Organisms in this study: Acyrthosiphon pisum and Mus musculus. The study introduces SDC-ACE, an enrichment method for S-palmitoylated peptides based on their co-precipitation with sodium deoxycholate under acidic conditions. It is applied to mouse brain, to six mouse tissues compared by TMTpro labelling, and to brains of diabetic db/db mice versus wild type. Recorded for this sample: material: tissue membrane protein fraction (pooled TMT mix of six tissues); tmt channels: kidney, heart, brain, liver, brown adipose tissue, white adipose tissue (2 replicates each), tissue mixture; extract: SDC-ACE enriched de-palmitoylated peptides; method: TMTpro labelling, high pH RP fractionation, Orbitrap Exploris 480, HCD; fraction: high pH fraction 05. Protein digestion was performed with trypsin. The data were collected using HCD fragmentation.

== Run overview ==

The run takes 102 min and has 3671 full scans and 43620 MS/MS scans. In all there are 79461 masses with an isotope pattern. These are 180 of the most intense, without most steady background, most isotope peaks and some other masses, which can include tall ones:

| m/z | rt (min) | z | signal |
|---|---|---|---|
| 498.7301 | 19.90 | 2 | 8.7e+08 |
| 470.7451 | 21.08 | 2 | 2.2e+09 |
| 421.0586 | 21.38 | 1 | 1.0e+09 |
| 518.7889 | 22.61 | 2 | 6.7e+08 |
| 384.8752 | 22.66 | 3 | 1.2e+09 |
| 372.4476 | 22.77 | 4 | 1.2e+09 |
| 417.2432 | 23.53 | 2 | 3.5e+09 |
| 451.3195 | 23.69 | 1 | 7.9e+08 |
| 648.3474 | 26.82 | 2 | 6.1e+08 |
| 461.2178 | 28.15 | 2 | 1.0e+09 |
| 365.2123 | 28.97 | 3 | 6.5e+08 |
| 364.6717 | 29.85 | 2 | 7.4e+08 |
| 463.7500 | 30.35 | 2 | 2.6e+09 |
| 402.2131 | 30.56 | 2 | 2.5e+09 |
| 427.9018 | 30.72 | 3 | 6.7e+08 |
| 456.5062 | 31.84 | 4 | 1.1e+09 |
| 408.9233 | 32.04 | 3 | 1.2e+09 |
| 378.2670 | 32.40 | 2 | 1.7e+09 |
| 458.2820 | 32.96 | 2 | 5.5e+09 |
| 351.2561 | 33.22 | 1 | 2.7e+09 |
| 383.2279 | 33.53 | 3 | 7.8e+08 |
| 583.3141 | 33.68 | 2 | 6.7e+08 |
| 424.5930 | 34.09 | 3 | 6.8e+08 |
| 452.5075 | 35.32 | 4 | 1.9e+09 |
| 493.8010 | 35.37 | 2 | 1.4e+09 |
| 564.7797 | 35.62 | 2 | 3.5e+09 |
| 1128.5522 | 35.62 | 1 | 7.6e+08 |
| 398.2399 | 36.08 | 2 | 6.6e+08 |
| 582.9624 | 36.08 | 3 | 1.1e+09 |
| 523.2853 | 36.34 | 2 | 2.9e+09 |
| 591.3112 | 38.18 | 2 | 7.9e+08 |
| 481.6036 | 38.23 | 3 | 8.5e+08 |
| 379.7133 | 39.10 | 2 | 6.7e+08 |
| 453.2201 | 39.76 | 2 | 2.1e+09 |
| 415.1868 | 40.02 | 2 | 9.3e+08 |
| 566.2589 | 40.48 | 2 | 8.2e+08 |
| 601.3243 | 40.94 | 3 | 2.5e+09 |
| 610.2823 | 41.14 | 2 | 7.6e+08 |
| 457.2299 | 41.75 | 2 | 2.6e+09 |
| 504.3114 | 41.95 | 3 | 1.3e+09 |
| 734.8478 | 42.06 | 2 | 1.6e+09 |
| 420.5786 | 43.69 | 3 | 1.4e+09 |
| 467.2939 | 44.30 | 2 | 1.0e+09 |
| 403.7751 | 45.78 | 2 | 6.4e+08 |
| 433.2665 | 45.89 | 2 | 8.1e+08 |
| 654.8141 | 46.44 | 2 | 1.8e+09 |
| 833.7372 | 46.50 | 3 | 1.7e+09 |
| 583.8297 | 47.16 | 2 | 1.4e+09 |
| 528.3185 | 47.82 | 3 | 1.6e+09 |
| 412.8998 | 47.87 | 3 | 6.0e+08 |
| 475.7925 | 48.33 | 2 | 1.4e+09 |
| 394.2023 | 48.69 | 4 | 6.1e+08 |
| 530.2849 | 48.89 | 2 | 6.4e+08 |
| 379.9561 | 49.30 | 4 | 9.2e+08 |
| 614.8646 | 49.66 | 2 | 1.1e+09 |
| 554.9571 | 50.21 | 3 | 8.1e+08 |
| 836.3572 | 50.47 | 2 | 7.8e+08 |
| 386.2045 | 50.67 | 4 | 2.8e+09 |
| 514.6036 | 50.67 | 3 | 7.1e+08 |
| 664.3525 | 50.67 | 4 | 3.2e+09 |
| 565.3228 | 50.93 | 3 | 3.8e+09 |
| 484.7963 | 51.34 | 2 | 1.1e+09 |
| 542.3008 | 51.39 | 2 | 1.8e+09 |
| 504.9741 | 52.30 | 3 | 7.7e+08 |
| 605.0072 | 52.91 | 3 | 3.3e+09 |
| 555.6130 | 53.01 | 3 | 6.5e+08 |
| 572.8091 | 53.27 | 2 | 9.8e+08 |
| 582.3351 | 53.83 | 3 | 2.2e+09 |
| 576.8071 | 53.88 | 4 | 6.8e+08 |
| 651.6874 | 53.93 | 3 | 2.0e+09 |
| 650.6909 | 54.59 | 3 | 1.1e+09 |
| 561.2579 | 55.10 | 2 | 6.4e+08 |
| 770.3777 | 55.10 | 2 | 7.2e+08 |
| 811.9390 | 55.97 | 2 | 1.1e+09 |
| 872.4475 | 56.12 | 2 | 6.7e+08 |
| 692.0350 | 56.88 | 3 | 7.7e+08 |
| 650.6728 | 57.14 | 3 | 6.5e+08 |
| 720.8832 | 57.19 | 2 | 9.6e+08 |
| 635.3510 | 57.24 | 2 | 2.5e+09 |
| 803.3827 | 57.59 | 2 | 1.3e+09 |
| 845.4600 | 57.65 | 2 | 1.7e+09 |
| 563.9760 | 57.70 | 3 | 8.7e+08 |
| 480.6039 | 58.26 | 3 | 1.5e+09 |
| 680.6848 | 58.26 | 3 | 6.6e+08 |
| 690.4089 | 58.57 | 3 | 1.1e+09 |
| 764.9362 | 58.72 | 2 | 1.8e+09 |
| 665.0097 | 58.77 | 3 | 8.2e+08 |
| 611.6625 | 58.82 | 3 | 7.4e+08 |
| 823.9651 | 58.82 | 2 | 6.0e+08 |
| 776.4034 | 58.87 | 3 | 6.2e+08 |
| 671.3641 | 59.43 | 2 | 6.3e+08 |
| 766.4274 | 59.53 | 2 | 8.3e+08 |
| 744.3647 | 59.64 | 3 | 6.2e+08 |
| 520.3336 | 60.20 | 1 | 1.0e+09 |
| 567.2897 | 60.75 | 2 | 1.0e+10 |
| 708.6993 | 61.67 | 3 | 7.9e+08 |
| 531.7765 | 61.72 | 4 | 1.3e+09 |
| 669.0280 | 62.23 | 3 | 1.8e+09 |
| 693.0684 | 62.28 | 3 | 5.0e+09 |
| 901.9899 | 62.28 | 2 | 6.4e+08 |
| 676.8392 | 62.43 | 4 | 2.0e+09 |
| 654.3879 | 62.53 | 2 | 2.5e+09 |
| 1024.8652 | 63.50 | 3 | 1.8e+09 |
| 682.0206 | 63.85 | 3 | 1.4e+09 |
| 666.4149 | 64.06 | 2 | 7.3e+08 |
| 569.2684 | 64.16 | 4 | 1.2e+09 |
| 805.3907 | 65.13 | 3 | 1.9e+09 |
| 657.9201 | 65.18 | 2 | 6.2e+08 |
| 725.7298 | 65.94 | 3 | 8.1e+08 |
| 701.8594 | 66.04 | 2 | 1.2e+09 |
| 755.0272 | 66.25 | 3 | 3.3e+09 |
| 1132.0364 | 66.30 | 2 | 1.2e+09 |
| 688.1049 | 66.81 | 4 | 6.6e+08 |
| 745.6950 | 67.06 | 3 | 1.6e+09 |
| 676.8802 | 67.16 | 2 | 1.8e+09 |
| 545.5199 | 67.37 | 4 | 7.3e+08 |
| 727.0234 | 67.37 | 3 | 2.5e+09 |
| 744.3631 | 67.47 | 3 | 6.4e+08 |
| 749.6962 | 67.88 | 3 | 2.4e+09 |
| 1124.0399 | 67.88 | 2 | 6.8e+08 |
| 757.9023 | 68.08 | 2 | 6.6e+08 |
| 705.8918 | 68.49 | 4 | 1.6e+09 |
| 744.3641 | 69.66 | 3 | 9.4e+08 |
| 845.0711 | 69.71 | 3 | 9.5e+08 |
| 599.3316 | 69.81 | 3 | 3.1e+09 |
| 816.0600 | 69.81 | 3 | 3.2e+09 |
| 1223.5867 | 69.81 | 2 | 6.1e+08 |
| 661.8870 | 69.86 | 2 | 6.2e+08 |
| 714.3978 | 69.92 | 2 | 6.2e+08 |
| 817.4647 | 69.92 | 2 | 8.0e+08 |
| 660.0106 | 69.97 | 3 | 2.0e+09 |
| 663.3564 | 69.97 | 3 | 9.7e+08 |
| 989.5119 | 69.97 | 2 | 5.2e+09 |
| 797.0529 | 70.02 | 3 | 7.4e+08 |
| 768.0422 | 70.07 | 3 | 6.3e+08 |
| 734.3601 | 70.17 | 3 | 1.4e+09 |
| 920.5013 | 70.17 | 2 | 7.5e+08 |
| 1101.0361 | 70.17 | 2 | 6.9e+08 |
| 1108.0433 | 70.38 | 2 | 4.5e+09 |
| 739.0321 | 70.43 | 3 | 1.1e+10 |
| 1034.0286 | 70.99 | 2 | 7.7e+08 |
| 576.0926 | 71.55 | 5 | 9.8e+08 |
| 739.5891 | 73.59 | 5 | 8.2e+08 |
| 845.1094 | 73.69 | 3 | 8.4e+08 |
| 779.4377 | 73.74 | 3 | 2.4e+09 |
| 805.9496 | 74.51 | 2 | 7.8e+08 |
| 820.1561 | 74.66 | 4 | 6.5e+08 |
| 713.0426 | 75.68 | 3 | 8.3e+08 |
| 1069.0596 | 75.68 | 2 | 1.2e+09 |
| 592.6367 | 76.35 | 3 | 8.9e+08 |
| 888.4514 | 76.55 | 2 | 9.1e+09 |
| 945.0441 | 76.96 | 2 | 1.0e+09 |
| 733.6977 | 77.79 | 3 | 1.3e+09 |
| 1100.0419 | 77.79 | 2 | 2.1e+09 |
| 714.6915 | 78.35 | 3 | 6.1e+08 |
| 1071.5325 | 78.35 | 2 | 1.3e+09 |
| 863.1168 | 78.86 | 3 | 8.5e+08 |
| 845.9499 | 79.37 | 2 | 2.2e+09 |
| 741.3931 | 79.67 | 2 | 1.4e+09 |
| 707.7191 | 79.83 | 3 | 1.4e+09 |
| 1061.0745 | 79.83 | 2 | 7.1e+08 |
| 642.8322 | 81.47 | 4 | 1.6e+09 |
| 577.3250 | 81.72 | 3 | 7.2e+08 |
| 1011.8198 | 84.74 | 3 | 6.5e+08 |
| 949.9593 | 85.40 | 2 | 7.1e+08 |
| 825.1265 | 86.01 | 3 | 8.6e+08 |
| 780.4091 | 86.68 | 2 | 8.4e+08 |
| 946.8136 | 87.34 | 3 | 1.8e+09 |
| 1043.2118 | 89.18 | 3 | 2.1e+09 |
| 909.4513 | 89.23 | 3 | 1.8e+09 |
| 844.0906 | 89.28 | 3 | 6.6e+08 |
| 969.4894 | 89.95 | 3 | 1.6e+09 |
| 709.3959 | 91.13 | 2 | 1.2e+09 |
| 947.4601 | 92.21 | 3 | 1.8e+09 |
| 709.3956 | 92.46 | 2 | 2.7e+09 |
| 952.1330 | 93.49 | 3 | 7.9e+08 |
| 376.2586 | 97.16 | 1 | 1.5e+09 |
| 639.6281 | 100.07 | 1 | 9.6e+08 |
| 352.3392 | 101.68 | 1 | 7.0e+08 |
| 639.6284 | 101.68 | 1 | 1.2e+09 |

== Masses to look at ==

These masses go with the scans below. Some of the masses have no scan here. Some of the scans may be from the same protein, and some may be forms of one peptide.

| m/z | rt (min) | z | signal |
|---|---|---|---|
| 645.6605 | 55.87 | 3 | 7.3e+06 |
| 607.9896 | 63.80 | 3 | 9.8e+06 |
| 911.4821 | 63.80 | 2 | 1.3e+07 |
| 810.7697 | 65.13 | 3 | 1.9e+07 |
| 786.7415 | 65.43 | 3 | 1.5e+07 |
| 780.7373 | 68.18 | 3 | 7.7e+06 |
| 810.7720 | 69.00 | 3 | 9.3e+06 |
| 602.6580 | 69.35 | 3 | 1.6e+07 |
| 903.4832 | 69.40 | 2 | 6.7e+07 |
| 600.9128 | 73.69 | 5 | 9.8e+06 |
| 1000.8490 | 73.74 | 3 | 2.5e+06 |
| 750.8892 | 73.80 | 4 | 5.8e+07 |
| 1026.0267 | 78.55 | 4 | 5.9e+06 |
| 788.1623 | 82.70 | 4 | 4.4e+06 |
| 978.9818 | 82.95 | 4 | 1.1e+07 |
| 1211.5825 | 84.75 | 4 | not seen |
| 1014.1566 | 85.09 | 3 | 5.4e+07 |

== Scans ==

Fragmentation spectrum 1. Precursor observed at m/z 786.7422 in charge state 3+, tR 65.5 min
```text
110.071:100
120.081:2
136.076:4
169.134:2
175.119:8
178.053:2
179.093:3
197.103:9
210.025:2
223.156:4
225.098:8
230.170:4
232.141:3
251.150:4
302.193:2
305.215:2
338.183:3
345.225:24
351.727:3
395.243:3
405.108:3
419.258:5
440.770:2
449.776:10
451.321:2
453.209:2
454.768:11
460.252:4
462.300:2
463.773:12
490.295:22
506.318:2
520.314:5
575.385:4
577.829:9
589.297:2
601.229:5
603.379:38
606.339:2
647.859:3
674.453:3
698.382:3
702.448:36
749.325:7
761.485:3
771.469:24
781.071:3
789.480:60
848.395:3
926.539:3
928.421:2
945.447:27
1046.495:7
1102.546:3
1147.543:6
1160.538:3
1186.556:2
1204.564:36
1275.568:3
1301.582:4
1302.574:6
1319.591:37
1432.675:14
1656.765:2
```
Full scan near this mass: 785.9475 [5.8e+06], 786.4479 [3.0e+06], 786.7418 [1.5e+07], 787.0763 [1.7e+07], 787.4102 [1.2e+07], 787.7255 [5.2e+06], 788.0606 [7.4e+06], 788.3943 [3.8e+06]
Assignment: (tmtpro)-NALVSHLDGTTPVC(cam)EDIGR
Match probability: 0.99
Other possibilities: n/a
Protein: Cytochrome b-c1 complex subunit 1, mitochondrial (Uqcrc1, Q9CZ13)
Peaks accounted for:
```text
110.071:100 "immonium H"
120.081:2 "?"
136.076:4 "?"
169.134:2 "?"
175.119:8 "y1"
178.053:2 "?"
179.093:3 "?"
197.103:9 "SH-CO internal"
210.025:2 "?"
223.156:4 "HL-CO internal"
225.098:8 "SH internal"
230.170:4 "?"
232.141:3 "y2"
251.150:4 "HL internal"
302.193:2 "?"
305.215:2 "intact tag"
338.183:3 "SHL internal"
345.225:24 "y3"
351.727:3 "?"
395.243:3 "?"
405.108:3 "C(cam)ED internal"
419.258:5 "b1"
440.770:2 "?"
449.776:10 "?"
451.321:2 "?"
453.209:2 "SHLD internal"
454.768:11 "b6-H2O 2+"
460.252:4 "y4"
462.300:2 "a2"
463.773:12 "b6 2+"
490.295:22 "b2"
506.318:2 "?"
520.314:5 "b7 2+"
575.385:4 "a3"
577.829:9 "b8 2+"
589.297:2 "y5"
601.229:5 "PVC(cam)ED internal"
603.379:38 "b3"
606.339:2 "b9 2+"
647.859:3 "b10-H2O 2+"
674.453:3 "a4"
698.382:3 "b11-H2O 2+"
702.448:36 "b4"
749.325:7 "y6"
761.485:3 "a5"
771.469:24 "b5-H2O"
781.071:3 "parent-NH3 3+"
789.480:60 "b5"
848.395:3 "y7"
926.539:3 "b6"
928.421:2 "y8-NH3"
945.447:27 "y8"
1046.495:7 "y9"
1102.546:3 "?"
1147.543:6 "y10"
1160.538:3 "?"
1186.556:2 "y11-H2O"
1204.564:36 "y11"
1275.568:3 "?"
1301.582:4 "y12-H2O"
1302.574:6 "y12-NH3"
1319.591:37 "y12"
1432.675:14 "y13"
1656.765:2 "y15"
```

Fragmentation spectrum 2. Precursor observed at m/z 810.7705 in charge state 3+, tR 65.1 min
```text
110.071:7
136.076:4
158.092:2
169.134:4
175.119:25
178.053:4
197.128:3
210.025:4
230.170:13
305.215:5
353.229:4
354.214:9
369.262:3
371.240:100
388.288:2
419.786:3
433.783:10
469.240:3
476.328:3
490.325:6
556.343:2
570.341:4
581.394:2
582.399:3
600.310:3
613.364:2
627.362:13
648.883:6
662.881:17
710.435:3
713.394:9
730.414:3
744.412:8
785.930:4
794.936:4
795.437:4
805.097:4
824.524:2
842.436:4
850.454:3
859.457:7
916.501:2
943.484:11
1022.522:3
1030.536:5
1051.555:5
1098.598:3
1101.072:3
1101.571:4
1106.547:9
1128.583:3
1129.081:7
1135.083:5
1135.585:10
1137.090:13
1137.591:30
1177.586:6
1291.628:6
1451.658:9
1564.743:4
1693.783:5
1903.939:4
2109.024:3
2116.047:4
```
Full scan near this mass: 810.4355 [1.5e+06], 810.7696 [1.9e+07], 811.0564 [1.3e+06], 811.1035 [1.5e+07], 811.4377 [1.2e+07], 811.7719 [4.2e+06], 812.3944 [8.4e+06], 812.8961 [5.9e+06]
Assignment: (tmtpro)-K(tmtpro)EIC(cam)NAYTELNDPVR
Match probability: 0.99
Other possibilities: n/a
Protein: Lysine--tRNA ligase (Kars1, Q99MN1)
Peaks accounted for:
```text
110.071:7 "?"
136.076:4 "immonium Y"
158.092:2 "y1-NH3"
169.134:4 "PV-CO internal"
175.119:25 "y1"
178.053:4 "?"
197.128:3 "PV internal"
210.025:4 "?"
230.170:13 "?"
305.215:5 "intact tag"
353.229:4 "y3-H2O"
354.214:9 "y3-NH3"
369.262:3 "b1 2+"
371.240:100 "y3"
388.288:2 "?"
419.786:3 "?"
433.783:10 "b2 2+"
469.240:3 "y4-NH3"
476.328:3 "?"
490.325:6 "b3 2+"
556.343:2 "?"
570.341:4 "b4 2+"
581.394:2 "?"
582.399:3 "?"
600.310:3 "y5"
613.364:2 "?"
627.362:13 "b5 2+"
648.883:6 "?"
662.881:17 "b6 2+"
710.435:3 "?"
713.394:9 "y6"
730.414:3 "?"
744.412:8 "b7 2+"
785.930:4 "b8-H2O 2+"
794.936:4 "b8 2+"
795.437:4 "b8 2+ 13C"
805.097:4 "parent-NH3 3+"
824.524:2 "?"
842.436:4 "y7"
850.454:3 "b9-H2O 2+"
859.457:7 "b9 2+"
916.501:2 "?"
943.484:11 "y8"
1022.522:3 "?"
1030.536:5 "b12 2+"
1051.555:5 "?"
1098.598:3 "?"
1101.072:3 "?"
1101.571:4 "?"
1106.547:9 "y9"
1128.583:3 "?"
1129.081:7 "?"
1135.083:5 "?"
1135.585:10 "?"
1137.090:13 "?"
1137.591:30 "?"
1177.586:6 "y10"
1291.628:6 "y11"
1451.658:9 "y12"
1564.743:4 "y13"
1693.783:5 "y14"
1903.939:4 "?"
2109.024:3 "?"
2116.047:4 "?"
```

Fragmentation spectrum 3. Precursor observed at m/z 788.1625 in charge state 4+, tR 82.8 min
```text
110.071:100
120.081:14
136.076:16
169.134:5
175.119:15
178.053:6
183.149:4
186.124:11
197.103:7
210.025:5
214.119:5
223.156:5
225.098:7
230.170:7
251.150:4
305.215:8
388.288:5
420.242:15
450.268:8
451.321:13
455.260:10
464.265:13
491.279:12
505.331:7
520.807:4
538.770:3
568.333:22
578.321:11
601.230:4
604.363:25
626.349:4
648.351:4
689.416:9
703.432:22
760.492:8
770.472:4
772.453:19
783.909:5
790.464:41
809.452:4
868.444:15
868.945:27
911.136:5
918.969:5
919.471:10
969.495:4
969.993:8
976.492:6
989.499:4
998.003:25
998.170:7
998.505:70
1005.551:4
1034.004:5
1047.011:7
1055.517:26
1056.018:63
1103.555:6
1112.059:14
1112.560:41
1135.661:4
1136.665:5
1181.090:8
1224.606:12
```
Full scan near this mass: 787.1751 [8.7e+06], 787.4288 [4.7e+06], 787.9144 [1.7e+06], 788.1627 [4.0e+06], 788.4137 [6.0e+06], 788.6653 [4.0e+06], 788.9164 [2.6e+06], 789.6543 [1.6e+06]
Assignment: (tmtpro)-N(deam)ALVSHLDGTTPVC(cam)EDIGRSLLTYGR
Match probability: 0.99
Other possibilities: n/a
Protein: Cytochrome b-c1 complex subunit 1, mitochondrial (Uqcrc1, Q9CZ13)
Peaks accounted for:
```text
110.071:100 "immonium H"
120.081:14 "?"
136.076:16 "immonium Y"
169.134:5 "?"
175.119:15 "y1"
178.053:6 "?"
183.149:4 "?"
186.124:11 "?"
197.103:7 "SH-CO internal"
210.025:5 "?"
214.119:5 "?"
223.156:5 "HL-CO internal"
225.098:7 "SH internal"
230.170:7 "?"
251.150:4 "HL internal"
305.215:8 "intact tag"
388.288:5 "?"
420.242:15 "b1"
450.268:8 "?"
451.321:13 "?"
455.260:10 "b6-H2O 2+"
464.265:13 "b6 2+"
491.279:12 "b2"
505.331:7 "?"
520.807:4 "b7 2+"
538.770:3 "?"
568.333:22 "y10 2+"
578.321:11 "b8 2+"
601.230:4 "PVC(cam)ED internal"
604.363:25 "b3"
626.349:4 "?"
648.351:4 "b10-H2O 2+"
689.416:9 "?"
703.432:22 "b4"
760.492:8 "?"
770.472:4 "?"
772.453:19 "b5-H2O"
783.909:5 "parent-NH3 4+"
790.464:41 "b5"
809.452:4 "y7"
868.444:15 "y15 2+"
868.945:27 "y15 2+ 13C"
911.136:5 "?"
918.969:5 "y16 2+"
919.471:10 "y16 2+ 13C"
969.495:4 "y17 2+"
969.993:8 "y17 2+ 13C"
976.492:6 "?"
989.499:4 "y18-NH3 2+"
998.003:25 "y18 2+"
998.170:7 "?"
998.505:70 "?"
1005.551:4 "y9-NH3"
1034.004:5 "?"
1047.011:7 "y19-NH3 2+"
1055.517:26 "y19 2+"
1056.018:63 "b17-NH3 2+"
1103.555:6 "y20-NH3 2+"
1112.059:14 "y20 2+"
1112.560:41 "?"
1135.661:4 "y10"
1136.665:5 "y10 13C"
1181.090:8 "?"
1224.606:12 "?"
```

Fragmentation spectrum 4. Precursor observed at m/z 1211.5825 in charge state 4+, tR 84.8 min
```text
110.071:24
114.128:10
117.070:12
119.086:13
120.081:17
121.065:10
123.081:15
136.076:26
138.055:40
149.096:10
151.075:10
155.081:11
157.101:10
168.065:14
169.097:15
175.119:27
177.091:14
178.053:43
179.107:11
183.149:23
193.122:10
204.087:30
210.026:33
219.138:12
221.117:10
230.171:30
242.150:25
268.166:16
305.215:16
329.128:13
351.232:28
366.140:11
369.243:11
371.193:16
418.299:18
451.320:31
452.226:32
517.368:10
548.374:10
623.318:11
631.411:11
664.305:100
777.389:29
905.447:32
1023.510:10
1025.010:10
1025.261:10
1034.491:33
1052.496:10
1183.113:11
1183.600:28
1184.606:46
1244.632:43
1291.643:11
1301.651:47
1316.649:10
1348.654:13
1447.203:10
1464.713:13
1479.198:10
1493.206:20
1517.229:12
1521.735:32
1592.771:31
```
Assignment: IQEVDAQM(ox)LRDIC(cam)SK(tmtpro)YFYDQC(cam)PAVAGYGPIEQLPDYNR
Match probability: 0.90
Other possibilities: n/a
Protein: Cytochrome b-c1 complex subunit 1, mitochondrial (Uqcrc1, Q9CZ13)
Peaks accounted for:
```text
110.071:24 "?"
114.128:10 "?"
117.070:12 "?"
119.086:13 "?"
120.081:17 "immonium F"
121.065:10 "?"
123.081:15 "?"
136.076:26 "immonium Y"
138.055:40 "?"
149.096:10 "?"
151.075:10 "?"
155.081:11 "GP internal"
157.101:10 "?"
168.065:14 "?"
169.097:15 "PA internal"
175.119:27 "y1"
177.091:14 "?"
178.053:43 "?"
179.107:11 "?"
183.149:23 "?"
193.122:10 "?"
204.087:30 "?"
210.026:33 "?"
219.138:12 "?"
221.117:10 "?"
230.171:30 "?"
242.150:25 "b2"
268.166:16 "PAV internal"
305.215:16 "intact tag"
329.128:13 "C(cam)PA internal"
351.232:28 "?"
366.140:11 "?"
369.243:11 "?"
371.193:16 "b3"
418.299:18 "?"
451.320:31 "?"
452.226:32 "y3"
517.368:10 "?"
548.374:10 "?"
623.318:11 "?"
631.411:11 "?"
664.305:100 "y5"
777.389:29 "y6"
905.447:32 "y7"
1023.510:10 "?"
1025.010:10 "?"
1025.261:10 "?"
1034.491:33 "y8"
1052.496:10 "?"
1183.113:11 "?"
1183.600:28 "?"
1184.606:46 "?"
1244.632:43 "y10"
1291.643:11 "?"
1301.651:47 "y11"
1316.649:10 "?"
1348.654:13 "b19 2+"
1447.203:10 "?"
1464.713:13 "y12"
1479.198:10 "?"
1493.206:20 "?"
1517.229:12 "?"
1521.735:32 "y13"
1592.771:31 "y14"
```

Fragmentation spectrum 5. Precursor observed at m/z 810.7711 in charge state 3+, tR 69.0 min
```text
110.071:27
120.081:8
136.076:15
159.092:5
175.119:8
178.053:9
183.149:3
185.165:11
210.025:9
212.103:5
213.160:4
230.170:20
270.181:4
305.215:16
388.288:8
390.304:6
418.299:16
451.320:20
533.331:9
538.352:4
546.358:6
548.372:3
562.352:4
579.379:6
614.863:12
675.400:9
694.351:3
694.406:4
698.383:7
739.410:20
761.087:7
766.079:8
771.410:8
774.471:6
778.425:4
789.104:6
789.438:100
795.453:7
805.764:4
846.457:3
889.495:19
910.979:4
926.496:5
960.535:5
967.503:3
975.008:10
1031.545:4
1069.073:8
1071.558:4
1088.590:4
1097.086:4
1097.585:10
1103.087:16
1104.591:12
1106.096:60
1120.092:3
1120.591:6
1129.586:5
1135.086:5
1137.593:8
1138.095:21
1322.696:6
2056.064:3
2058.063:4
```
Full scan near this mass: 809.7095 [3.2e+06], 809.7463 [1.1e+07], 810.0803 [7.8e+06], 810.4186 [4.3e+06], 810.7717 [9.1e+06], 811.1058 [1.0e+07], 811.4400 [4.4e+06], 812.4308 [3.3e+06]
Assignment: (tmtpro)-IQEVDAQM(ox)LRDIC(cam)SK(tmtpro)
Match probability: 0.99
Other possibilities: n/a
Protein: Cytochrome b-c1 complex subunit 1, mitochondrial (Uqcrc1, Q9CZ13)
Peaks accounted for:
```text
110.071:27 "?"
120.081:8 "?"
136.076:15 "?"
159.092:5 "?"
175.119:8 "?"
178.053:9 "?"
183.149:3 "?"
185.165:11 "?"
210.025:9 "?"
212.103:5 "?"
213.160:4 "?"
230.170:20 "?"
270.181:4 "?"
305.215:16 "intact tag"
388.288:8 "?"
390.304:6 "a1"
418.299:16 "b1"
451.320:20 "y1"
533.331:9 "?"
538.352:4 "y2"
546.358:6 "b2"
548.372:3 "?"
562.352:4 "?"
579.379:6 "?"
614.863:12 "?"
675.400:9 "b3"
694.351:3 "?"
694.406:4 "?"
698.383:7 "y3"
739.410:20 "y10-CH4SO 2+"
761.087:7 "?"
766.079:8 "?"
771.410:8 "y10 2+"
774.471:6 "b4"
778.425:4 "?"
789.104:6 "?"
789.438:100 "parent-CH4SO 3+"
795.453:7 "?"
805.764:4 "?"
846.457:3 "?"
889.495:19 "b5"
910.979:4 "?"
926.496:5 "y5"
960.535:5 "b6"
967.503:3 "?"
975.008:10 "?"
1031.545:4 "?"
1069.073:8 "?"
1071.558:4 "b7-NH3"
1088.590:4 "b7"
1097.086:4 "?"
1097.585:10 "?"
1103.087:16 "?"
1104.591:12 "?"
1106.096:60 "?"
1120.092:3 "?"
1120.591:6 "?"
1129.586:5 "?"
1135.086:5 "?"
1137.593:8 "?"
1138.095:21 "?"
1322.696:6 "?"
2056.064:3 "?"
2058.063:4 "?"
```

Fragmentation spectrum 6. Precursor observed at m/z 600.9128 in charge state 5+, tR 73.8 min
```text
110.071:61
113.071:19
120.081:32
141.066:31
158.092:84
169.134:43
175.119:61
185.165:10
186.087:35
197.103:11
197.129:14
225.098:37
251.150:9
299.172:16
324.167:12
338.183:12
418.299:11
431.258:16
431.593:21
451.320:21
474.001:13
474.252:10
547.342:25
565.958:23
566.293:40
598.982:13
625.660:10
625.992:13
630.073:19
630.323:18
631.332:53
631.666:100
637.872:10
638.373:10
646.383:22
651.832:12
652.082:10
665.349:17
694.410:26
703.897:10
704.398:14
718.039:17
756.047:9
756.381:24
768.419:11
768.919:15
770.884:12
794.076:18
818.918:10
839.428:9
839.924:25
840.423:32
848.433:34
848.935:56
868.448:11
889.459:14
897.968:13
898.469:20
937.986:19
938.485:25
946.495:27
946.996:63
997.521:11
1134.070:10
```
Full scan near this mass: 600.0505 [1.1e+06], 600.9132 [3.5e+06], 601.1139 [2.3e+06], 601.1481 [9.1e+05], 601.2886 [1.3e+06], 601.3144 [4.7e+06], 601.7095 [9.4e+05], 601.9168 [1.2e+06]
Assignment: NALVSHLDGTTPVC(cam)EDIGRSLLTYGRR
Match probability: 0.90
Other possibilities: n/a
Protein: Cytochrome b-c1 complex subunit 1, mitochondrial (Uqcrc1, Q9CZ13)
Peaks accounted for:
```text
110.071:61 "immonium H"
113.071:19 "?"
120.081:32 "?"
141.066:31 "?"
158.092:84 "a2"
169.134:43 "?"
175.119:61 "y1"
185.165:10 "?"
186.087:35 "b2"
197.103:11 "?"
197.129:14 "?"
225.098:37 "?"
251.150:9 "?"
299.172:16 "b3"
324.167:12 "VSH internal"
338.183:12 "SHL internal"
418.299:11 "?"
431.258:16 "y11 3+"
431.593:21 "y11 3+ 13C"
451.320:21 "?"
474.001:13 "?"
474.252:10 "?"
547.342:25 "?"
565.958:23 "y14 3+"
566.293:40 "y14 3+ 13C"
598.982:13 "y15 3+"
625.660:10 "?"
625.992:13 "?"
630.073:19 "?"
630.323:18 "?"
631.332:53 "y16 3+"
631.666:100 "y16 3+ 13C"
637.872:10 "y11-NH3 2+"
638.373:10 "y11-NH3 2+ 13C"
646.383:22 "y11 2+"
651.832:12 "?"
652.082:10 "?"
665.349:17 "?"
694.410:26 "?"
703.897:10 "y12 2+"
704.398:14 "y12 2+ 13C"
718.039:17 "?"
756.047:9 "y20 3+"
756.381:24 "?"
768.419:11 "y13 2+"
768.919:15 "y13 2+ 13C"
770.884:12 "?"
794.076:18 "?"
818.918:10 "?"
839.428:9 "y22 3+"
839.924:25 "y14-NH3 2+"
840.423:32 "y14-NH3 2+ 13C"
848.433:34 "y14 2+"
848.935:56 "y14 2+ 13C"
868.448:11 "?"
889.459:14 "b9-H2O"
897.968:13 "y15 2+"
898.469:20 "y15 2+ 13C"
937.986:19 "y16-NH3 2+"
938.485:25 "y16-NH3 2+ 13C"
946.495:27 "y16 2+"
946.996:63 "?"
997.521:11 "?"
1134.070:10 "?"
```

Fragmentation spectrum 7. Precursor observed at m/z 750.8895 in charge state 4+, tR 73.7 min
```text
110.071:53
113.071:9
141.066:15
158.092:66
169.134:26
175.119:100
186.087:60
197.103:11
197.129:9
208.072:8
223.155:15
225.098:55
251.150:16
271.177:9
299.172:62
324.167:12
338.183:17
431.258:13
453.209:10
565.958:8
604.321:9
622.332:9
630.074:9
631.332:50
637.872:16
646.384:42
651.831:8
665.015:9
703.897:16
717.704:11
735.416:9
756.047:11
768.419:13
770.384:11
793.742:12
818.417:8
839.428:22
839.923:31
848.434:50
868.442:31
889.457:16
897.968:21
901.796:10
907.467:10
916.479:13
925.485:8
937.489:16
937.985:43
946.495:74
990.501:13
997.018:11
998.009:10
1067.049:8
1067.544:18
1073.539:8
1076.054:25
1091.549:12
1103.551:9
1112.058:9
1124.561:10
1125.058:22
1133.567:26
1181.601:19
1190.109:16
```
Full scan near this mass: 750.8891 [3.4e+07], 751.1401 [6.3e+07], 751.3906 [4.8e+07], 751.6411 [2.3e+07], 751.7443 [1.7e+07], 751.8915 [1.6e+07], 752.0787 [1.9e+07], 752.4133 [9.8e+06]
The same neutral mass as scan 6, in a different charge state and at about the same time. Recurring here: that scan's y13 2+, y14 2+, y14 3+, y15 2+, y16 2+, y16 3+, y20 3+ and y22 3+.
Assignment: NALVSHLDGTTPVC(cam)EDIGRSLLTYGRR
Match probability: 0.99
Other possibilities: n/a
Protein: Cytochrome b-c1 complex subunit 1, mitochondrial (Uqcrc1, Q9CZ13)
Peaks accounted for:
```text
110.071:53 "immonium H"
113.071:9 "?"
141.066:15 "?"
158.092:66 "a2"
169.134:26 "PV-CO internal"
175.119:100 "y1"
186.087:60 "b2"
197.103:11 "SH-CO internal"
197.129:9 "PV internal"
208.072:8 "?"
223.155:15 "HL-CO internal"
225.098:55 "SH internal"
251.150:16 "HL internal"
271.177:9 "a3"
299.172:62 "b3"
324.167:12 "VSH internal"
338.183:17 "SHL internal"
431.258:13 "y11 3+"
453.209:10 "SHLD internal"
565.958:8 "y14 3+"
604.321:9 "b6-H2O"
622.332:9 "b6"
630.074:9 "?"
631.332:50 "y16 3+"
637.872:16 "y11-NH3 2+"
646.384:42 "y11 2+"
651.831:8 "?"
665.015:9 "y17 3+"
703.897:16 "y12 2+"
717.704:11 "y19 3+"
735.416:9 "b7"
756.047:11 "y20 3+"
768.419:13 "y13 2+"
770.384:11 "?"
793.742:12 "y21 3+"
818.417:8 "?"
839.428:22 "y22 3+"
839.923:31 "y14-NH3 2+"
848.434:50 "y14 2+"
868.442:31 "y23 3+"
889.457:16 "b9-H2O"
897.968:21 "y15 2+"
901.796:10 "?"
907.467:10 "b9"
916.479:13 "?"
925.485:8 "?"
937.489:16 "y16-H2O 2+"
937.985:43 "y16-NH3 2+"
946.495:74 "y16 2+"
990.501:13 "b10-H2O"
997.018:11 "y17 2+"
998.009:10 "?"
1067.049:8 "y19-H2O 2+"
1067.544:18 "y19-NH3 2+"
1073.539:8 "?"
1076.054:25 "y19 2+"
1091.549:12 "b11-H2O"
1103.551:9 "?"
1112.058:9 "?"
1124.561:10 "y20-H2O 2+"
1125.058:22 "y20-NH3 2+"
1133.567:26 "y20 2+"
1181.601:19 "y21-NH3 2+"
1190.109:16 "y21 2+"
```

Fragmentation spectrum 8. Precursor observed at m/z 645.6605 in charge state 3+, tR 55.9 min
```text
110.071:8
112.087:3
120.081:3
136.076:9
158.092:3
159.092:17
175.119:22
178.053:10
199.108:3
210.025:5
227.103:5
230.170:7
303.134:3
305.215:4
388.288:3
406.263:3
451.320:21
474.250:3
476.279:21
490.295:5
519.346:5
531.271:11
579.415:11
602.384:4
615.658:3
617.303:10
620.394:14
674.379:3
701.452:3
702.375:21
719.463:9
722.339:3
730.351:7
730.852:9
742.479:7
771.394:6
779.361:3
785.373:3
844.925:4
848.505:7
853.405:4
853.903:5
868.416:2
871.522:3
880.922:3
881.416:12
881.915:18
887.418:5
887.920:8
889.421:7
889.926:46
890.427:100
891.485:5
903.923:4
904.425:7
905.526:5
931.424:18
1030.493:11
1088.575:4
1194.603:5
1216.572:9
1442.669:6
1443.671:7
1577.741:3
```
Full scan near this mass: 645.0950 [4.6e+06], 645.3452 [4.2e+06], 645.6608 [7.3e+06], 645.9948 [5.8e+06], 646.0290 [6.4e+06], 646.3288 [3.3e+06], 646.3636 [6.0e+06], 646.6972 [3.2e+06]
Assignment: (tmtpro)-GNPEWVC(cam)TRGPMAR
Match probability: 0.90
Other possibilities: n/a
Protein: Semaphorin-4A (Sema4a, Q62178)
Peaks accounted for:
```text
110.071:8 "?"
112.087:3 "immonium R-NH3"
120.081:3 "?"
136.076:9 "?"
158.092:3 "y1-NH3"
159.092:17 "immonium W"
175.119:22 "y1"
178.053:10 "?"
199.108:3 "?"
210.025:5 "?"
227.103:5 "?"
230.170:7 "?"
303.134:3 "?"
305.215:4 "intact tag"
388.288:3 "?"
406.263:3 "?"
451.320:21 "?"
474.250:3 "y4"
476.279:21 "b2"
490.295:5 "?"
519.346:5 "?"
531.271:11 "y5"
579.415:11 "?"
602.384:4 "?"
615.658:3 "?"
617.303:10 "y10 2+"
620.394:14 "?"
674.379:3 "a4"
701.452:3 "?"
702.375:21 "b4"
719.463:9 "?"
722.339:3 "?"
730.351:7 "y12 2+"
730.852:9 "y12 2+ 13C"
742.479:7 "?"
771.394:6 "y7-NH3"
779.361:3 "?"
785.373:3 "?"
844.925:4 "?"
848.505:7 "?"
853.405:4 "?"
853.903:5 "?"
868.416:2 "?"
871.522:3 "?"
880.922:3 "?"
881.416:12 "?"
881.915:18 "?"
887.418:5 "?"
887.920:8 "?"
889.421:7 "?"
889.926:46 "?"
890.427:100 "?"
891.485:5 "?"
903.923:4 "?"
904.425:7 "?"
905.526:5 "?"
931.424:18 "y8-NH3"
1030.493:11 "y9-NH3"
1088.575:4 "?"
1194.603:5 "?"
1216.572:9 "y10-NH3"
1442.669:6 "y12-NH3"
1443.671:7 "y12-NH3 13C"
1577.741:3 "?"
```

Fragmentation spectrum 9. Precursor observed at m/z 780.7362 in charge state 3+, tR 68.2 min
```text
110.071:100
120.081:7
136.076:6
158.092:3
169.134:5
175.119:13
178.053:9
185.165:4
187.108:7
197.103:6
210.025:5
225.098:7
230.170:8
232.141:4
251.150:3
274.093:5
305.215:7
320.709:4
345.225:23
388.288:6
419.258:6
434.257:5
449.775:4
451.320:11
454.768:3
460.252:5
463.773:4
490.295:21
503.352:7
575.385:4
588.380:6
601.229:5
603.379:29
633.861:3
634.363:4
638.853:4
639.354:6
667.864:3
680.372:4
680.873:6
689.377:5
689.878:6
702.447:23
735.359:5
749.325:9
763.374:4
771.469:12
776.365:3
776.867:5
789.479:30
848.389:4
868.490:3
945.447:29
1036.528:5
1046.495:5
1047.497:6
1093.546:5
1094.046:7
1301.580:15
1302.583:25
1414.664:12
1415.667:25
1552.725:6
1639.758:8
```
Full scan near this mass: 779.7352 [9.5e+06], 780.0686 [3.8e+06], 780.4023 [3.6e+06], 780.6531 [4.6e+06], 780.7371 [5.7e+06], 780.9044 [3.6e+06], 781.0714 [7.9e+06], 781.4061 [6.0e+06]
Assignment: (tmtpro)-NALVSHLD(-h2o)GTTPVC(cam)EDIGR
Match probability: 0.50
Other possibilities: (tmtpro)-NALVSHLDGT(-h2o)TPVC(cam)EDIGR 0.40
Protein: Cytochrome b-c1 complex subunit 1, mitochondrial (Uqcrc1, Q9CZ13)
Fragments explained for the first candidate:
```text
110.071:100 "immonium H"
120.081:7 "?"
136.076:6 "?"
158.092:3 "y1-NH3"
169.134:5 "?"
175.119:13 "y1"
178.053:9 "?"
185.165:4 "?"
187.108:7 "VS internal"
197.103:6 "SH-CO internal"
210.025:5 "?"
225.098:7 "SH internal"
230.170:8 "?"
232.141:4 "y2"
251.150:3 "HL internal"
274.093:5 "?"
305.215:7 "intact tag"
320.709:4 "?"
345.225:23 "y3"
388.288:6 "?"
419.258:6 "b1"
434.257:5 "?"
449.775:4 "?"
451.320:11 "?"
454.768:3 "b6-H2O 2+"
460.252:5 "y4"
463.773:4 "b6 2+"
490.295:21 "b2"
503.352:7 "?"
575.385:4 "a3"
588.380:6 "?"
601.229:5 "PVC(cam)ED internal"
603.379:29 "b3"
633.861:3 "?"
634.363:4 "?"
638.853:4 "b10-H2O 2+"
639.354:6 "?"
667.864:3 "?"
680.372:4 "?"
680.873:6 "?"
689.377:5 "b11-H2O 2+"
689.878:6 "b11-H2O 2+ 13C"
702.447:23 "b4"
735.359:5 "?"
749.325:9 "y6"
763.374:4 "?"
771.469:12 "b5-H2O"
776.365:3 "y14 2+"
776.867:5 "y14 2+ 13C"
789.479:30 "b5"
848.389:4 "y7"
868.490:3 "?"
945.447:29 "y8"
1036.528:5 "?"
1046.495:5 "y9"
1047.497:6 "y9 13C"
1093.546:5 "?"
1094.046:7 "?"
1301.580:15 "y12"
1302.583:25 "?"
1414.664:12 "y13"
1415.667:25 "?"
1552.725:6 "?"
1639.758:8 "?"
```

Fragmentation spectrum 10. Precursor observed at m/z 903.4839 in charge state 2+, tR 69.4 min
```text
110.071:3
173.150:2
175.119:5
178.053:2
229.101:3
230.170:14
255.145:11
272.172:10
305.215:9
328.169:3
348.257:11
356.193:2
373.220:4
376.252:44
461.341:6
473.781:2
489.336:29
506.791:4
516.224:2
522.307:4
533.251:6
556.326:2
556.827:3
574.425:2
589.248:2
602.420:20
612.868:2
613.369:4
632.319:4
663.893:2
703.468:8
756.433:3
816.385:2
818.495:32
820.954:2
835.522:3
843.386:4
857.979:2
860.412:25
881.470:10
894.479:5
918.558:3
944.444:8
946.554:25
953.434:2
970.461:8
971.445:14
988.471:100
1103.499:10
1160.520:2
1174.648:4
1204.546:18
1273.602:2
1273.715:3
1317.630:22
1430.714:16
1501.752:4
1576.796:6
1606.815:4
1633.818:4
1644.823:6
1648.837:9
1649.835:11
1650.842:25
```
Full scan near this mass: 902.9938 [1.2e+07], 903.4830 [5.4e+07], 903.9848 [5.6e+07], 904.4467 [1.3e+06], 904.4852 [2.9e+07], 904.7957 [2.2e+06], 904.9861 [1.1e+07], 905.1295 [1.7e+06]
Assignment: (tmtpro)-AILTDQPMVC(cam)TPR
Match probability: 0.99
Other possibilities: n/a
Protein: Retinol dehydrogenase 10 (Rdh10, Q8VCH7)
Peaks accounted for:
```text
110.071:3 "?"
173.150:2 "?"
175.119:5 "y1"
178.053:2 "?"
229.101:3 "PM internal"
230.170:14 "?"
255.145:11 "y2-NH3"
272.172:10 "y2"
305.215:9 "intact tag"
328.169:3 "PMV internal"
348.257:11 "a1"
356.193:2 "y3-NH3"
373.220:4 "y3"
376.252:44 "b1"
461.341:6 "a2"
473.781:2 "?"
489.336:29 "b2"
506.791:4 "?"
516.224:2 "y4-NH3"
522.307:4 "?"
533.251:6 "y4"
556.326:2 "?"
556.827:3 "?"
574.425:2 "a3"
589.248:2 "PMVC(cam)T internal"
602.420:20 "b3"
612.868:2 "?"
613.369:4 "?"
632.319:4 "y5"
663.893:2 "?"
703.468:8 "b4"
756.433:3 "?"
816.385:2 "?"
818.495:32 "b5"
820.954:2 "?"
835.522:3 "?"
843.386:4 "y7-NH3"
857.979:2 "?"
860.412:25 "y7"
881.470:10 "?"
894.479:5 "parent-H2O 2+"
918.558:3 "a6"
944.444:8 "?"
946.554:25 "b6"
953.434:2 "?"
970.461:8 "y8-H2O"
971.445:14 "y8-NH3"
988.471:100 "y8"
1103.499:10 "y9"
1160.520:2 "?"
1174.648:4 "b8"
1204.546:18 "y10"
1273.602:2 "?"
1273.715:3 "b9"
1317.630:22 "y11"
1430.714:16 "y12"
1501.752:4 "?"
1576.796:6 "?"
1606.815:4 "?"
1633.818:4 "?"
1644.823:6 "?"
1648.837:9 "?"
1649.835:11 "?"
1650.842:25 "?"
```

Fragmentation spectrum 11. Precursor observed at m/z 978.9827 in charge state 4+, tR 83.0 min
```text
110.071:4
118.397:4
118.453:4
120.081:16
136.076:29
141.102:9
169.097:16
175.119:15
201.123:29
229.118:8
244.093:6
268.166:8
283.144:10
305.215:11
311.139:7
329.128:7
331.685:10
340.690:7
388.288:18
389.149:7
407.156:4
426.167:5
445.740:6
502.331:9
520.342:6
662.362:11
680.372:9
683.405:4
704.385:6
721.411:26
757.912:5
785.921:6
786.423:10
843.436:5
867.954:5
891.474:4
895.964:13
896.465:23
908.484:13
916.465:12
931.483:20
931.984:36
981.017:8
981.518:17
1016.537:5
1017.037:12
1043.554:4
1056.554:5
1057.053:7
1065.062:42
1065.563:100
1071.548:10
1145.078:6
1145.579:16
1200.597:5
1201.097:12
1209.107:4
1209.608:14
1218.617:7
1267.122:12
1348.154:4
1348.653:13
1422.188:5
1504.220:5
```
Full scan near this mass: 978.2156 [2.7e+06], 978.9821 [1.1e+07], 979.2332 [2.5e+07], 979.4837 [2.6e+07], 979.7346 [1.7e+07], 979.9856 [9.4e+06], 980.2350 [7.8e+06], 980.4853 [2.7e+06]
Assignment: DIC(cam)SK(tmtpro)YFYDQC(cam)PAVAGYGPIEQLPDYNRIR
Match probability: 0.99
Other possibilities: n/a
Protein: Cytochrome b-c1 complex subunit 1, mitochondrial (Uqcrc1, Q9CZ13)
Peaks accounted for:
```text
110.071:4 "?"
118.397:4 "?"
118.453:4 "?"
120.081:16 "immonium F"
136.076:29 "immonium Y"
141.102:9 "?"
169.097:16 "?"
175.119:15 "y1"
201.123:29 "a2"
229.118:8 "b2"
244.093:6 "?"
268.166:8 "PAV internal"
283.144:10 "?"
305.215:11 "intact tag"
311.139:7 "?"
329.128:7 "C(cam)PA internal"
331.685:10 "?"
340.690:7 "?"
388.288:18 "?"
389.149:7 "b3"
407.156:4 "YDQ internal"
426.167:5 "FYD internal"
445.740:6 "b5-H2O 2+"
502.331:9 "?"
520.342:6 "?"
662.362:11 "C(cam)SK(tmtpro)-H2O internal"
680.372:9 "C(cam)SK(tmtpro) internal"
683.405:4 "SK(tmtpro)Y internal"
704.385:6 "y5-NH3"
721.411:26 "y5"
757.912:5 "?"
785.921:6 "y13 2+"
786.423:10 "y13 2+ 13C"
843.436:5 "C(cam)SK(tmtpro)Y internal"
867.954:5 "?"
891.474:4 "?"
895.964:13 "y15 2+"
896.465:23 "y15 2+ 13C"
908.484:13 "b5"
916.465:12 "y7-NH3"
931.483:20 "y16 2+"
931.984:36 "y16 2+ 13C"
981.017:8 "y17 2+"
981.518:17 "y17 2+ 13C"
1016.537:5 "y18 2+"
1017.037:12 "y18 2+ 13C"
1043.554:4 "a6"
1056.554:5 "y19-NH3 2+"
1057.053:7 "y19-NH3 2+ 13C"
1065.062:42 "y19 2+"
1065.563:100 "y19 2+ 13C"
1071.548:10 "b6"
1145.078:6 "y20 2+"
1145.579:16 "?"
1200.597:5 "b7-H2O"
1201.097:12 "?"
1209.107:4 "y21 2+"
1209.608:14 "?"
1218.617:7 "b7"
1267.122:12 "?"
1348.154:4 "y23 2+"
1348.653:13 "?"
1422.188:5 "?"
1504.220:5 "?"
```

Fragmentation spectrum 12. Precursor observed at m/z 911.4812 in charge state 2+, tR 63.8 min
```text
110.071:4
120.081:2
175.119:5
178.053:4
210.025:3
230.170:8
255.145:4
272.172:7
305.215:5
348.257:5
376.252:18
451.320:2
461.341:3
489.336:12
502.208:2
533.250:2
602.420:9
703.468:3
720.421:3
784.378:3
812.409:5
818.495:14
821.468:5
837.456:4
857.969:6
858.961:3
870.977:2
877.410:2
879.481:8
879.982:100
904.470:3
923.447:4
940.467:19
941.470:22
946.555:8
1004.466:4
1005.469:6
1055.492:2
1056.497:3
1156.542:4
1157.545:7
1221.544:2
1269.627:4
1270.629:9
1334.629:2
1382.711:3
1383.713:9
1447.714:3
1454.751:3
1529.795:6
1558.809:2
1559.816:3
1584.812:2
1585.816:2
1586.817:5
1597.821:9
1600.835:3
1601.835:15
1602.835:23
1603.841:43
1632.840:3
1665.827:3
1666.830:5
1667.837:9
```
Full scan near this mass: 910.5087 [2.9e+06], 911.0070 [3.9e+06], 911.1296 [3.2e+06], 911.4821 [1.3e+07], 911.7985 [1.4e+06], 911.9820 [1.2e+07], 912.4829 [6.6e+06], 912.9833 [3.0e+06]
Relative to scan 10, this peptide measures about 15.99 Da heavier. Recurring here: that scan's b2, b3, b4, b5, b6, y1, y2 and y4. Shifted by that mass: that scan's y8 to 1004.466.
Assignment: (tmtpro)-AILTDQPM(ox)VC(cam)TPR
Match probability: 0.99
Other possibilities: n/a
Protein: Retinol dehydrogenase 10 (Rdh10, Q8VCH7)
Peaks accounted for:
```text
110.071:4 "?"
120.081:2 "?"
175.119:5 "y1"
178.053:4 "?"
210.025:3 "?"
230.170:8 "?"
255.145:4 "y2-NH3"
272.172:7 "y2"
305.215:5 "intact tag"
348.257:5 "a1"
376.252:18 "b1"
451.320:2 "?"
461.341:3 "a2"
489.336:12 "b2"
502.208:2 "?"
533.250:2 "y4"
602.420:9 "b3"
703.468:3 "b4"
720.421:3 "?"
784.378:3 "?"
812.409:5 "y7-CH4SO"
818.495:14 "b5"
821.468:5 "?"
837.456:4 "?"
857.969:6 "?"
858.961:3 "?"
870.977:2 "?"
877.410:2 "?"
879.481:8 "parent-CH4SO 2+"
879.982:100 "?"
904.470:3 "?"
923.447:4 "?"
940.467:19 "y8-CH4SO"
941.470:22 "y8-CH4SO 13C"
946.555:8 "b6"
1004.466:4 "y8"
1005.469:6 "?"
1055.492:2 "y9-CH4SO"
1056.497:3 "?"
1156.542:4 "y10-CH4SO"
1157.545:7 "?"
1221.544:2 "?"
1269.627:4 "y11-CH4SO"
1270.629:9 "?"
1334.629:2 "?"
1382.711:3 "y12-CH4SO"
1383.713:9 "?"
1447.714:3 "?"
1454.751:3 "?"
1529.795:6 "?"
1558.809:2 "?"
1559.816:3 "?"
1584.812:2 "?"
1585.816:2 "?"
1586.817:5 "?"
1597.821:9 "?"
1600.835:3 "?"
1601.835:15 "?"
1602.835:23 "?"
1603.841:43 "?"
1632.840:3 "?"
1665.827:3 "?"
1666.830:5 "?"
1667.837:9 "?"
```

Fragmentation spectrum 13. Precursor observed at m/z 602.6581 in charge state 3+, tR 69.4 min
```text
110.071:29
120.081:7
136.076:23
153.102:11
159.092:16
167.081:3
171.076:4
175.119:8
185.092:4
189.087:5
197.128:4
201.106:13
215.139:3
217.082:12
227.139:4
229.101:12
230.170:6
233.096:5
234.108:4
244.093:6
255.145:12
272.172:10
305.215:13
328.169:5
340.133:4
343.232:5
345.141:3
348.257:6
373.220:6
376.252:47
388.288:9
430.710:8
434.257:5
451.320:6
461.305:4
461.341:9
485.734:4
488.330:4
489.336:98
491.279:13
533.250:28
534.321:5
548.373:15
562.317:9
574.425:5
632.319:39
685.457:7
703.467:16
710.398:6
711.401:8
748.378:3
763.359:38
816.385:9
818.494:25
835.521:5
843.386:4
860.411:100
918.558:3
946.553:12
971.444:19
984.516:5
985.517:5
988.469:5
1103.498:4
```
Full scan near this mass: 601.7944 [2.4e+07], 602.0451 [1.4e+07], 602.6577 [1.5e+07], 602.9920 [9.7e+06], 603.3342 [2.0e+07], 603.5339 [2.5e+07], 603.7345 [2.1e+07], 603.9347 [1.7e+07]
Same neutral mass as scan 10, in a different charge state and at about the same time. The peaks in common include that scan's y1, y2, y3, y4, y5, y7, y8 and y9.
Assignment: (tmtpro)-AILTDQPMVC(cam)TPR
Match probability: 0.99
Other possibilities: n/a
Protein: Retinol dehydrogenase 10 (Rdh10, Q8VCH7)
Peaks accounted for:
```text
110.071:29 "?"
120.081:7 "?"
136.076:23 "?"
153.102:11 "?"
159.092:16 "?"
167.081:3 "?"
171.076:4 "?"
175.119:8 "y1"
185.092:4 "?"
189.087:5 "TD-CO internal"
197.128:4 "LT-H2O internal"
201.106:13 "PM-CO internal"
215.139:3 "LT internal"
217.082:12 "TD internal"
227.139:4 "?"
229.101:12 "PM internal"
230.170:6 "?"
233.096:5 "?"
234.108:4 "?"
244.093:6 "DQ internal"
255.145:12 "y2-NH3"
272.172:10 "y2"
305.215:13 "intact tag"
328.169:5 "PMV internal"
340.133:4 "?"
343.232:5 "?"
345.141:3 "TDQ internal"
348.257:6 "a1"
373.220:6 "y3"
376.252:47 "b1"
388.288:9 "?"
430.710:8 "y7 2+"
434.257:5 "?"
451.320:6 "?"
461.305:4 "?"
461.341:9 "a2"
485.734:4 "y8-H2O 2+"
488.330:4 "?"
489.336:98 "b2"
491.279:13 "?"
533.250:28 "y4"
534.321:5 "?"
548.373:15 "?"
562.317:9 "?"
574.425:5 "a3"
632.319:39 "y5"
685.457:7 "b4-H2O"
703.467:16 "b4"
710.398:6 "?"
711.401:8 "?"
748.378:3 "?"
763.359:38 "y6"
816.385:9 "?"
818.494:25 "b5"
835.521:5 "?"
843.386:4 "y7-NH3"
860.411:100 "y7"
918.558:3 "a6"
946.553:12 "b6"
971.444:19 "y8-NH3"
984.516:5 "?"
985.517:5 "?"
988.469:5 "y8"
1103.498:4 "y9"
```

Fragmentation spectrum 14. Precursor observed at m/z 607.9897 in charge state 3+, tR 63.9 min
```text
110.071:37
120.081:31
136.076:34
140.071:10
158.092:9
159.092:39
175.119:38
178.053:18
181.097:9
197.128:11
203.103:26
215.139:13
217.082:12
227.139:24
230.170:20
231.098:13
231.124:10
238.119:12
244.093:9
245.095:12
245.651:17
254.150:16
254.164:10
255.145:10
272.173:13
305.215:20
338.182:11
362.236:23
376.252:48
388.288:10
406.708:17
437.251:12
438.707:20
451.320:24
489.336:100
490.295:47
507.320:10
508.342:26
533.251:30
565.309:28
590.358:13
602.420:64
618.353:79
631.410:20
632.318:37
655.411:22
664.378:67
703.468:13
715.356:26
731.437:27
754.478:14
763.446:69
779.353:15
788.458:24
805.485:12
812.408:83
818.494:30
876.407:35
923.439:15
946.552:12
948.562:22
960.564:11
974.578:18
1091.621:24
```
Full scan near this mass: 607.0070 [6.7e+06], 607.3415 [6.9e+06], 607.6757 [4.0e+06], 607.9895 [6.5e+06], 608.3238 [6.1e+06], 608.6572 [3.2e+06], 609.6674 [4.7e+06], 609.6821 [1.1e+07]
Same neutral mass as scan 12, in a different charge state and at about the same time. The peaks in common include scan 12's b2, b3, b4, b5, b6, y1, y2 and y4.
Assignment: (tmtpro)-AILTDQPM(ox)VC(cam)TPR
Match probability: 0.99
Other possibilities: n/a
Protein: Retinol dehydrogenase 10 (Rdh10, Q8VCH7)
Peaks accounted for:
```text
110.071:37 "?"
120.081:31 "?"
136.076:34 "?"
140.071:10 "?"
158.092:9 "y1-NH3"
159.092:39 "?"
175.119:38 "y1"
178.053:18 "?"
181.097:9 "?"
197.128:11 "?"
203.103:26 "?"
215.139:13 "?"
217.082:12 "?"
227.139:24 "?"
230.170:20 "?"
231.098:13 "?"
231.124:10 "?"
238.119:12 "?"
244.093:9 "?"
245.095:12 "?"
245.651:17 "?"
254.150:16 "?"
254.164:10 "?"
255.145:10 "y2-NH3"
272.173:13 "y2"
305.215:20 "intact tag"
338.182:11 "?"
362.236:23 "?"
376.252:48 "b1"
388.288:10 "?"
406.708:17 "y7-CH4SO 2+"
437.251:12 "?"
438.707:20 "y7 2+"
451.320:24 "?"
489.336:100 "b2"
490.295:47 "?"
507.320:10 "?"
508.342:26 "?"
533.251:30 "y4"
565.309:28 "?"
590.358:13 "?"
602.420:64 "b3"
618.353:79 "?"
631.410:20 "?"
632.318:37 "y5"
655.411:22 "?"
664.378:67 "?"
703.468:13 "b4"
715.356:26 "y6-CH4SO"
731.437:27 "?"
754.478:14 "?"
763.446:69 "?"
779.353:15 "y6"
788.458:24 "?"
805.485:12 "?"
812.408:83 "y7-CH4SO"
818.494:30 "b5"
876.407:35 "y7"
923.439:15 "?"
946.552:12 "b6"
948.562:22 "?"
960.564:11 "?"
974.578:18 "?"
1091.621:24 "?"
```

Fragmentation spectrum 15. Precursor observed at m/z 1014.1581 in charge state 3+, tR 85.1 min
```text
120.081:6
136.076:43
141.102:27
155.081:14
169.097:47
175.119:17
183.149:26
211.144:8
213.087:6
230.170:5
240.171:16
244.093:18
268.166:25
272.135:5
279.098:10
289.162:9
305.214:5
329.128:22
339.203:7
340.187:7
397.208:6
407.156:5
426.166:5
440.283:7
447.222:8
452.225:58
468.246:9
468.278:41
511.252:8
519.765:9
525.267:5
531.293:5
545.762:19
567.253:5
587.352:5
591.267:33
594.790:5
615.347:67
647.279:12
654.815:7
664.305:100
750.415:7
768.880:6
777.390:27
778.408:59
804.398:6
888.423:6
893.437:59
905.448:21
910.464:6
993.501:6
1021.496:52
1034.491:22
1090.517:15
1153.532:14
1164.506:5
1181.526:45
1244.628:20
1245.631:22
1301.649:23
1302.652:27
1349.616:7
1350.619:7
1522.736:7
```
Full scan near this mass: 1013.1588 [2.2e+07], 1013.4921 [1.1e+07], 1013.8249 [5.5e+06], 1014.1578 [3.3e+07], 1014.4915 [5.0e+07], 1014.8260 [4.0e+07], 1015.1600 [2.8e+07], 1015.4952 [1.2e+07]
Compared with scan 4, the neutral mass is about 1802.85 Da lighter. The peaks in common include scan 4's y1, y3, y5, y6, y7, y8, y10 and y11.
Assignment: (tmtpro)-YFYDQC(cam)PAVAGYGPIEQLPDYNR
Match probability: 0.99
Other possibilities: n/a
Protein: Cytochrome b-c1 complex subunit 1, mitochondrial (Uqcrc1, Q9CZ13)
Peaks accounted for:
```text
120.081:6 "immonium F"
136.076:43 "immonium Y"
141.102:27 "PA-CO internal"
155.081:14 "GP internal"
169.097:47 "PA internal"
175.119:17 "y1"
183.149:26 "PI-CO internal"
211.144:8 "PI internal"
213.087:6 "PD internal"
230.170:5 "?"
240.171:16 "?"
244.093:18 "DQ internal"
268.166:25 "PAV internal"
272.135:5 "y2-NH3"
279.098:10 "YD internal"
289.162:9 "y2"
305.214:5 "intact tag"
329.128:22 "C(cam)PA internal"
339.203:7 "QLP internal"
340.187:7 "PIE internal"
397.208:6 "GPIE internal"
407.156:5 "YDQ internal"
426.166:5 "FYD internal"
440.283:7 "a1"
447.222:8 "?"
452.225:58 "y3"
468.246:9 "PIEQ internal"
468.278:41 "b1"
511.252:8 "?"
519.765:9 "?"
525.267:5 "?"
531.293:5 "?"
545.762:19 "?"
567.253:5 "y4"
587.352:5 "a2"
591.267:33 "?"
594.790:5 "?"
615.347:67 "b2"
647.279:12 "y5-NH3"
654.815:7 "?"
664.305:100 "y5"
750.415:7 "a3"
768.880:6 "?"
777.390:27 "y6"
778.408:59 "b3"
804.398:6 "?"
888.423:6 "y7-NH3"
893.437:59 "b4"
905.448:21 "y7"
910.464:6 "?"
993.501:6 "a5"
1021.496:52 "b5"
1034.491:22 "y8"
1090.517:15 "?"
1153.532:14 "a6"
1164.506:5 "b6-NH3"
1181.526:45 "b6"
1244.628:20 "y10"
1245.631:22 "y10 13C"
1301.649:23 "y11"
1302.652:27 "y11 13C"
1349.616:7 "b8"
1350.619:7 "b8 13C"
1522.736:7 "?"
```

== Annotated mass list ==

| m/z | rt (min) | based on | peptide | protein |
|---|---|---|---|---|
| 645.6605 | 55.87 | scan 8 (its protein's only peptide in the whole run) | (tmtpro)-GNPEWVC(cam)TRGPMAR | Sema4a (rests on one peptide) |
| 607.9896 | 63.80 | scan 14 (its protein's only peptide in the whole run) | (tmtpro)-AILTDQPM(ox)VC(cam)TPR | Rdh10 (rests on one peptide) |
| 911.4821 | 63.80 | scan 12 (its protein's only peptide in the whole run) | (tmtpro)-AILTDQPM(ox)VC(cam)TPR | Rdh10 (rests on one peptide) |
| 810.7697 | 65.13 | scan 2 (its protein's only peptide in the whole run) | (tmtpro)-K(tmtpro)EIC(cam)NAYTELNDPVR | Kars1 (rests on one peptide) |
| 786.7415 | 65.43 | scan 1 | (tmtpro)-NALVSHLDGTTPVC(cam)EDIGR | Uqcrc1 |
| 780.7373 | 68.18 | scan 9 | (tmtpro)-NALVSHLD(-h2o)GTTPVC(cam)EDIGR (site uncertain) | Uqcrc1 |
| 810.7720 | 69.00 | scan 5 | (tmtpro)-IQEVDAQM(ox)LRDIC(cam)SK(tmtpro) | Uqcrc1 |
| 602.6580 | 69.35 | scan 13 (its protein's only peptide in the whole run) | (tmtpro)-AILTDQPMVC(cam)TPR | Rdh10 (rests on one peptide) |
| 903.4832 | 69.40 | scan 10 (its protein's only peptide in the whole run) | (tmtpro)-AILTDQPMVC(cam)TPR | Rdh10 (rests on one peptide) |
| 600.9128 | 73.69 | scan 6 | NALVSHLDGTTPVC(cam)EDIGRSLLTYGRR | Uqcrc1 |
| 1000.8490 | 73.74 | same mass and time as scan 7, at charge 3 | NALVSHLDGTTPVC(cam)EDIGRSLLTYGRR | Uqcrc1 |
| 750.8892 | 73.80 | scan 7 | NALVSHLDGTTPVC(cam)EDIGRSLLTYGRR | Uqcrc1 |
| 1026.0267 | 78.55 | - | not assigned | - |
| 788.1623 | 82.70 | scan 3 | (tmtpro)-N(deam)ALVSHLDGTTPVC(cam)EDIGRSLLTYGR | Uqcrc1 |
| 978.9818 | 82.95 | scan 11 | DIC(cam)SK(tmtpro)YFYDQC(cam)PAVAGYGPIEQLPDYNRIR | Uqcrc1 |
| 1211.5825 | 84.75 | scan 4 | IQEVDAQM(ox)LRDIC(cam)SK(tmtpro)YFYDQC(cam)PAVAGYGPIEQLPDYNR | Uqcrc1 |
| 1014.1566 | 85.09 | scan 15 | (tmtpro)-YFYDQC(cam)PAVAGYGPIEQLPDYNR | Uqcrc1 |

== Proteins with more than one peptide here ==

- Scans 1, 3, 4, 5, 6, 7, 9, 11 and 15: 7 peptides of Cytochrome b-c1 complex subunit 1, mitochondrial (Uqcrc1, Q9CZ13). These scans cover residues 397-423 and 433-472 of its 480 residues.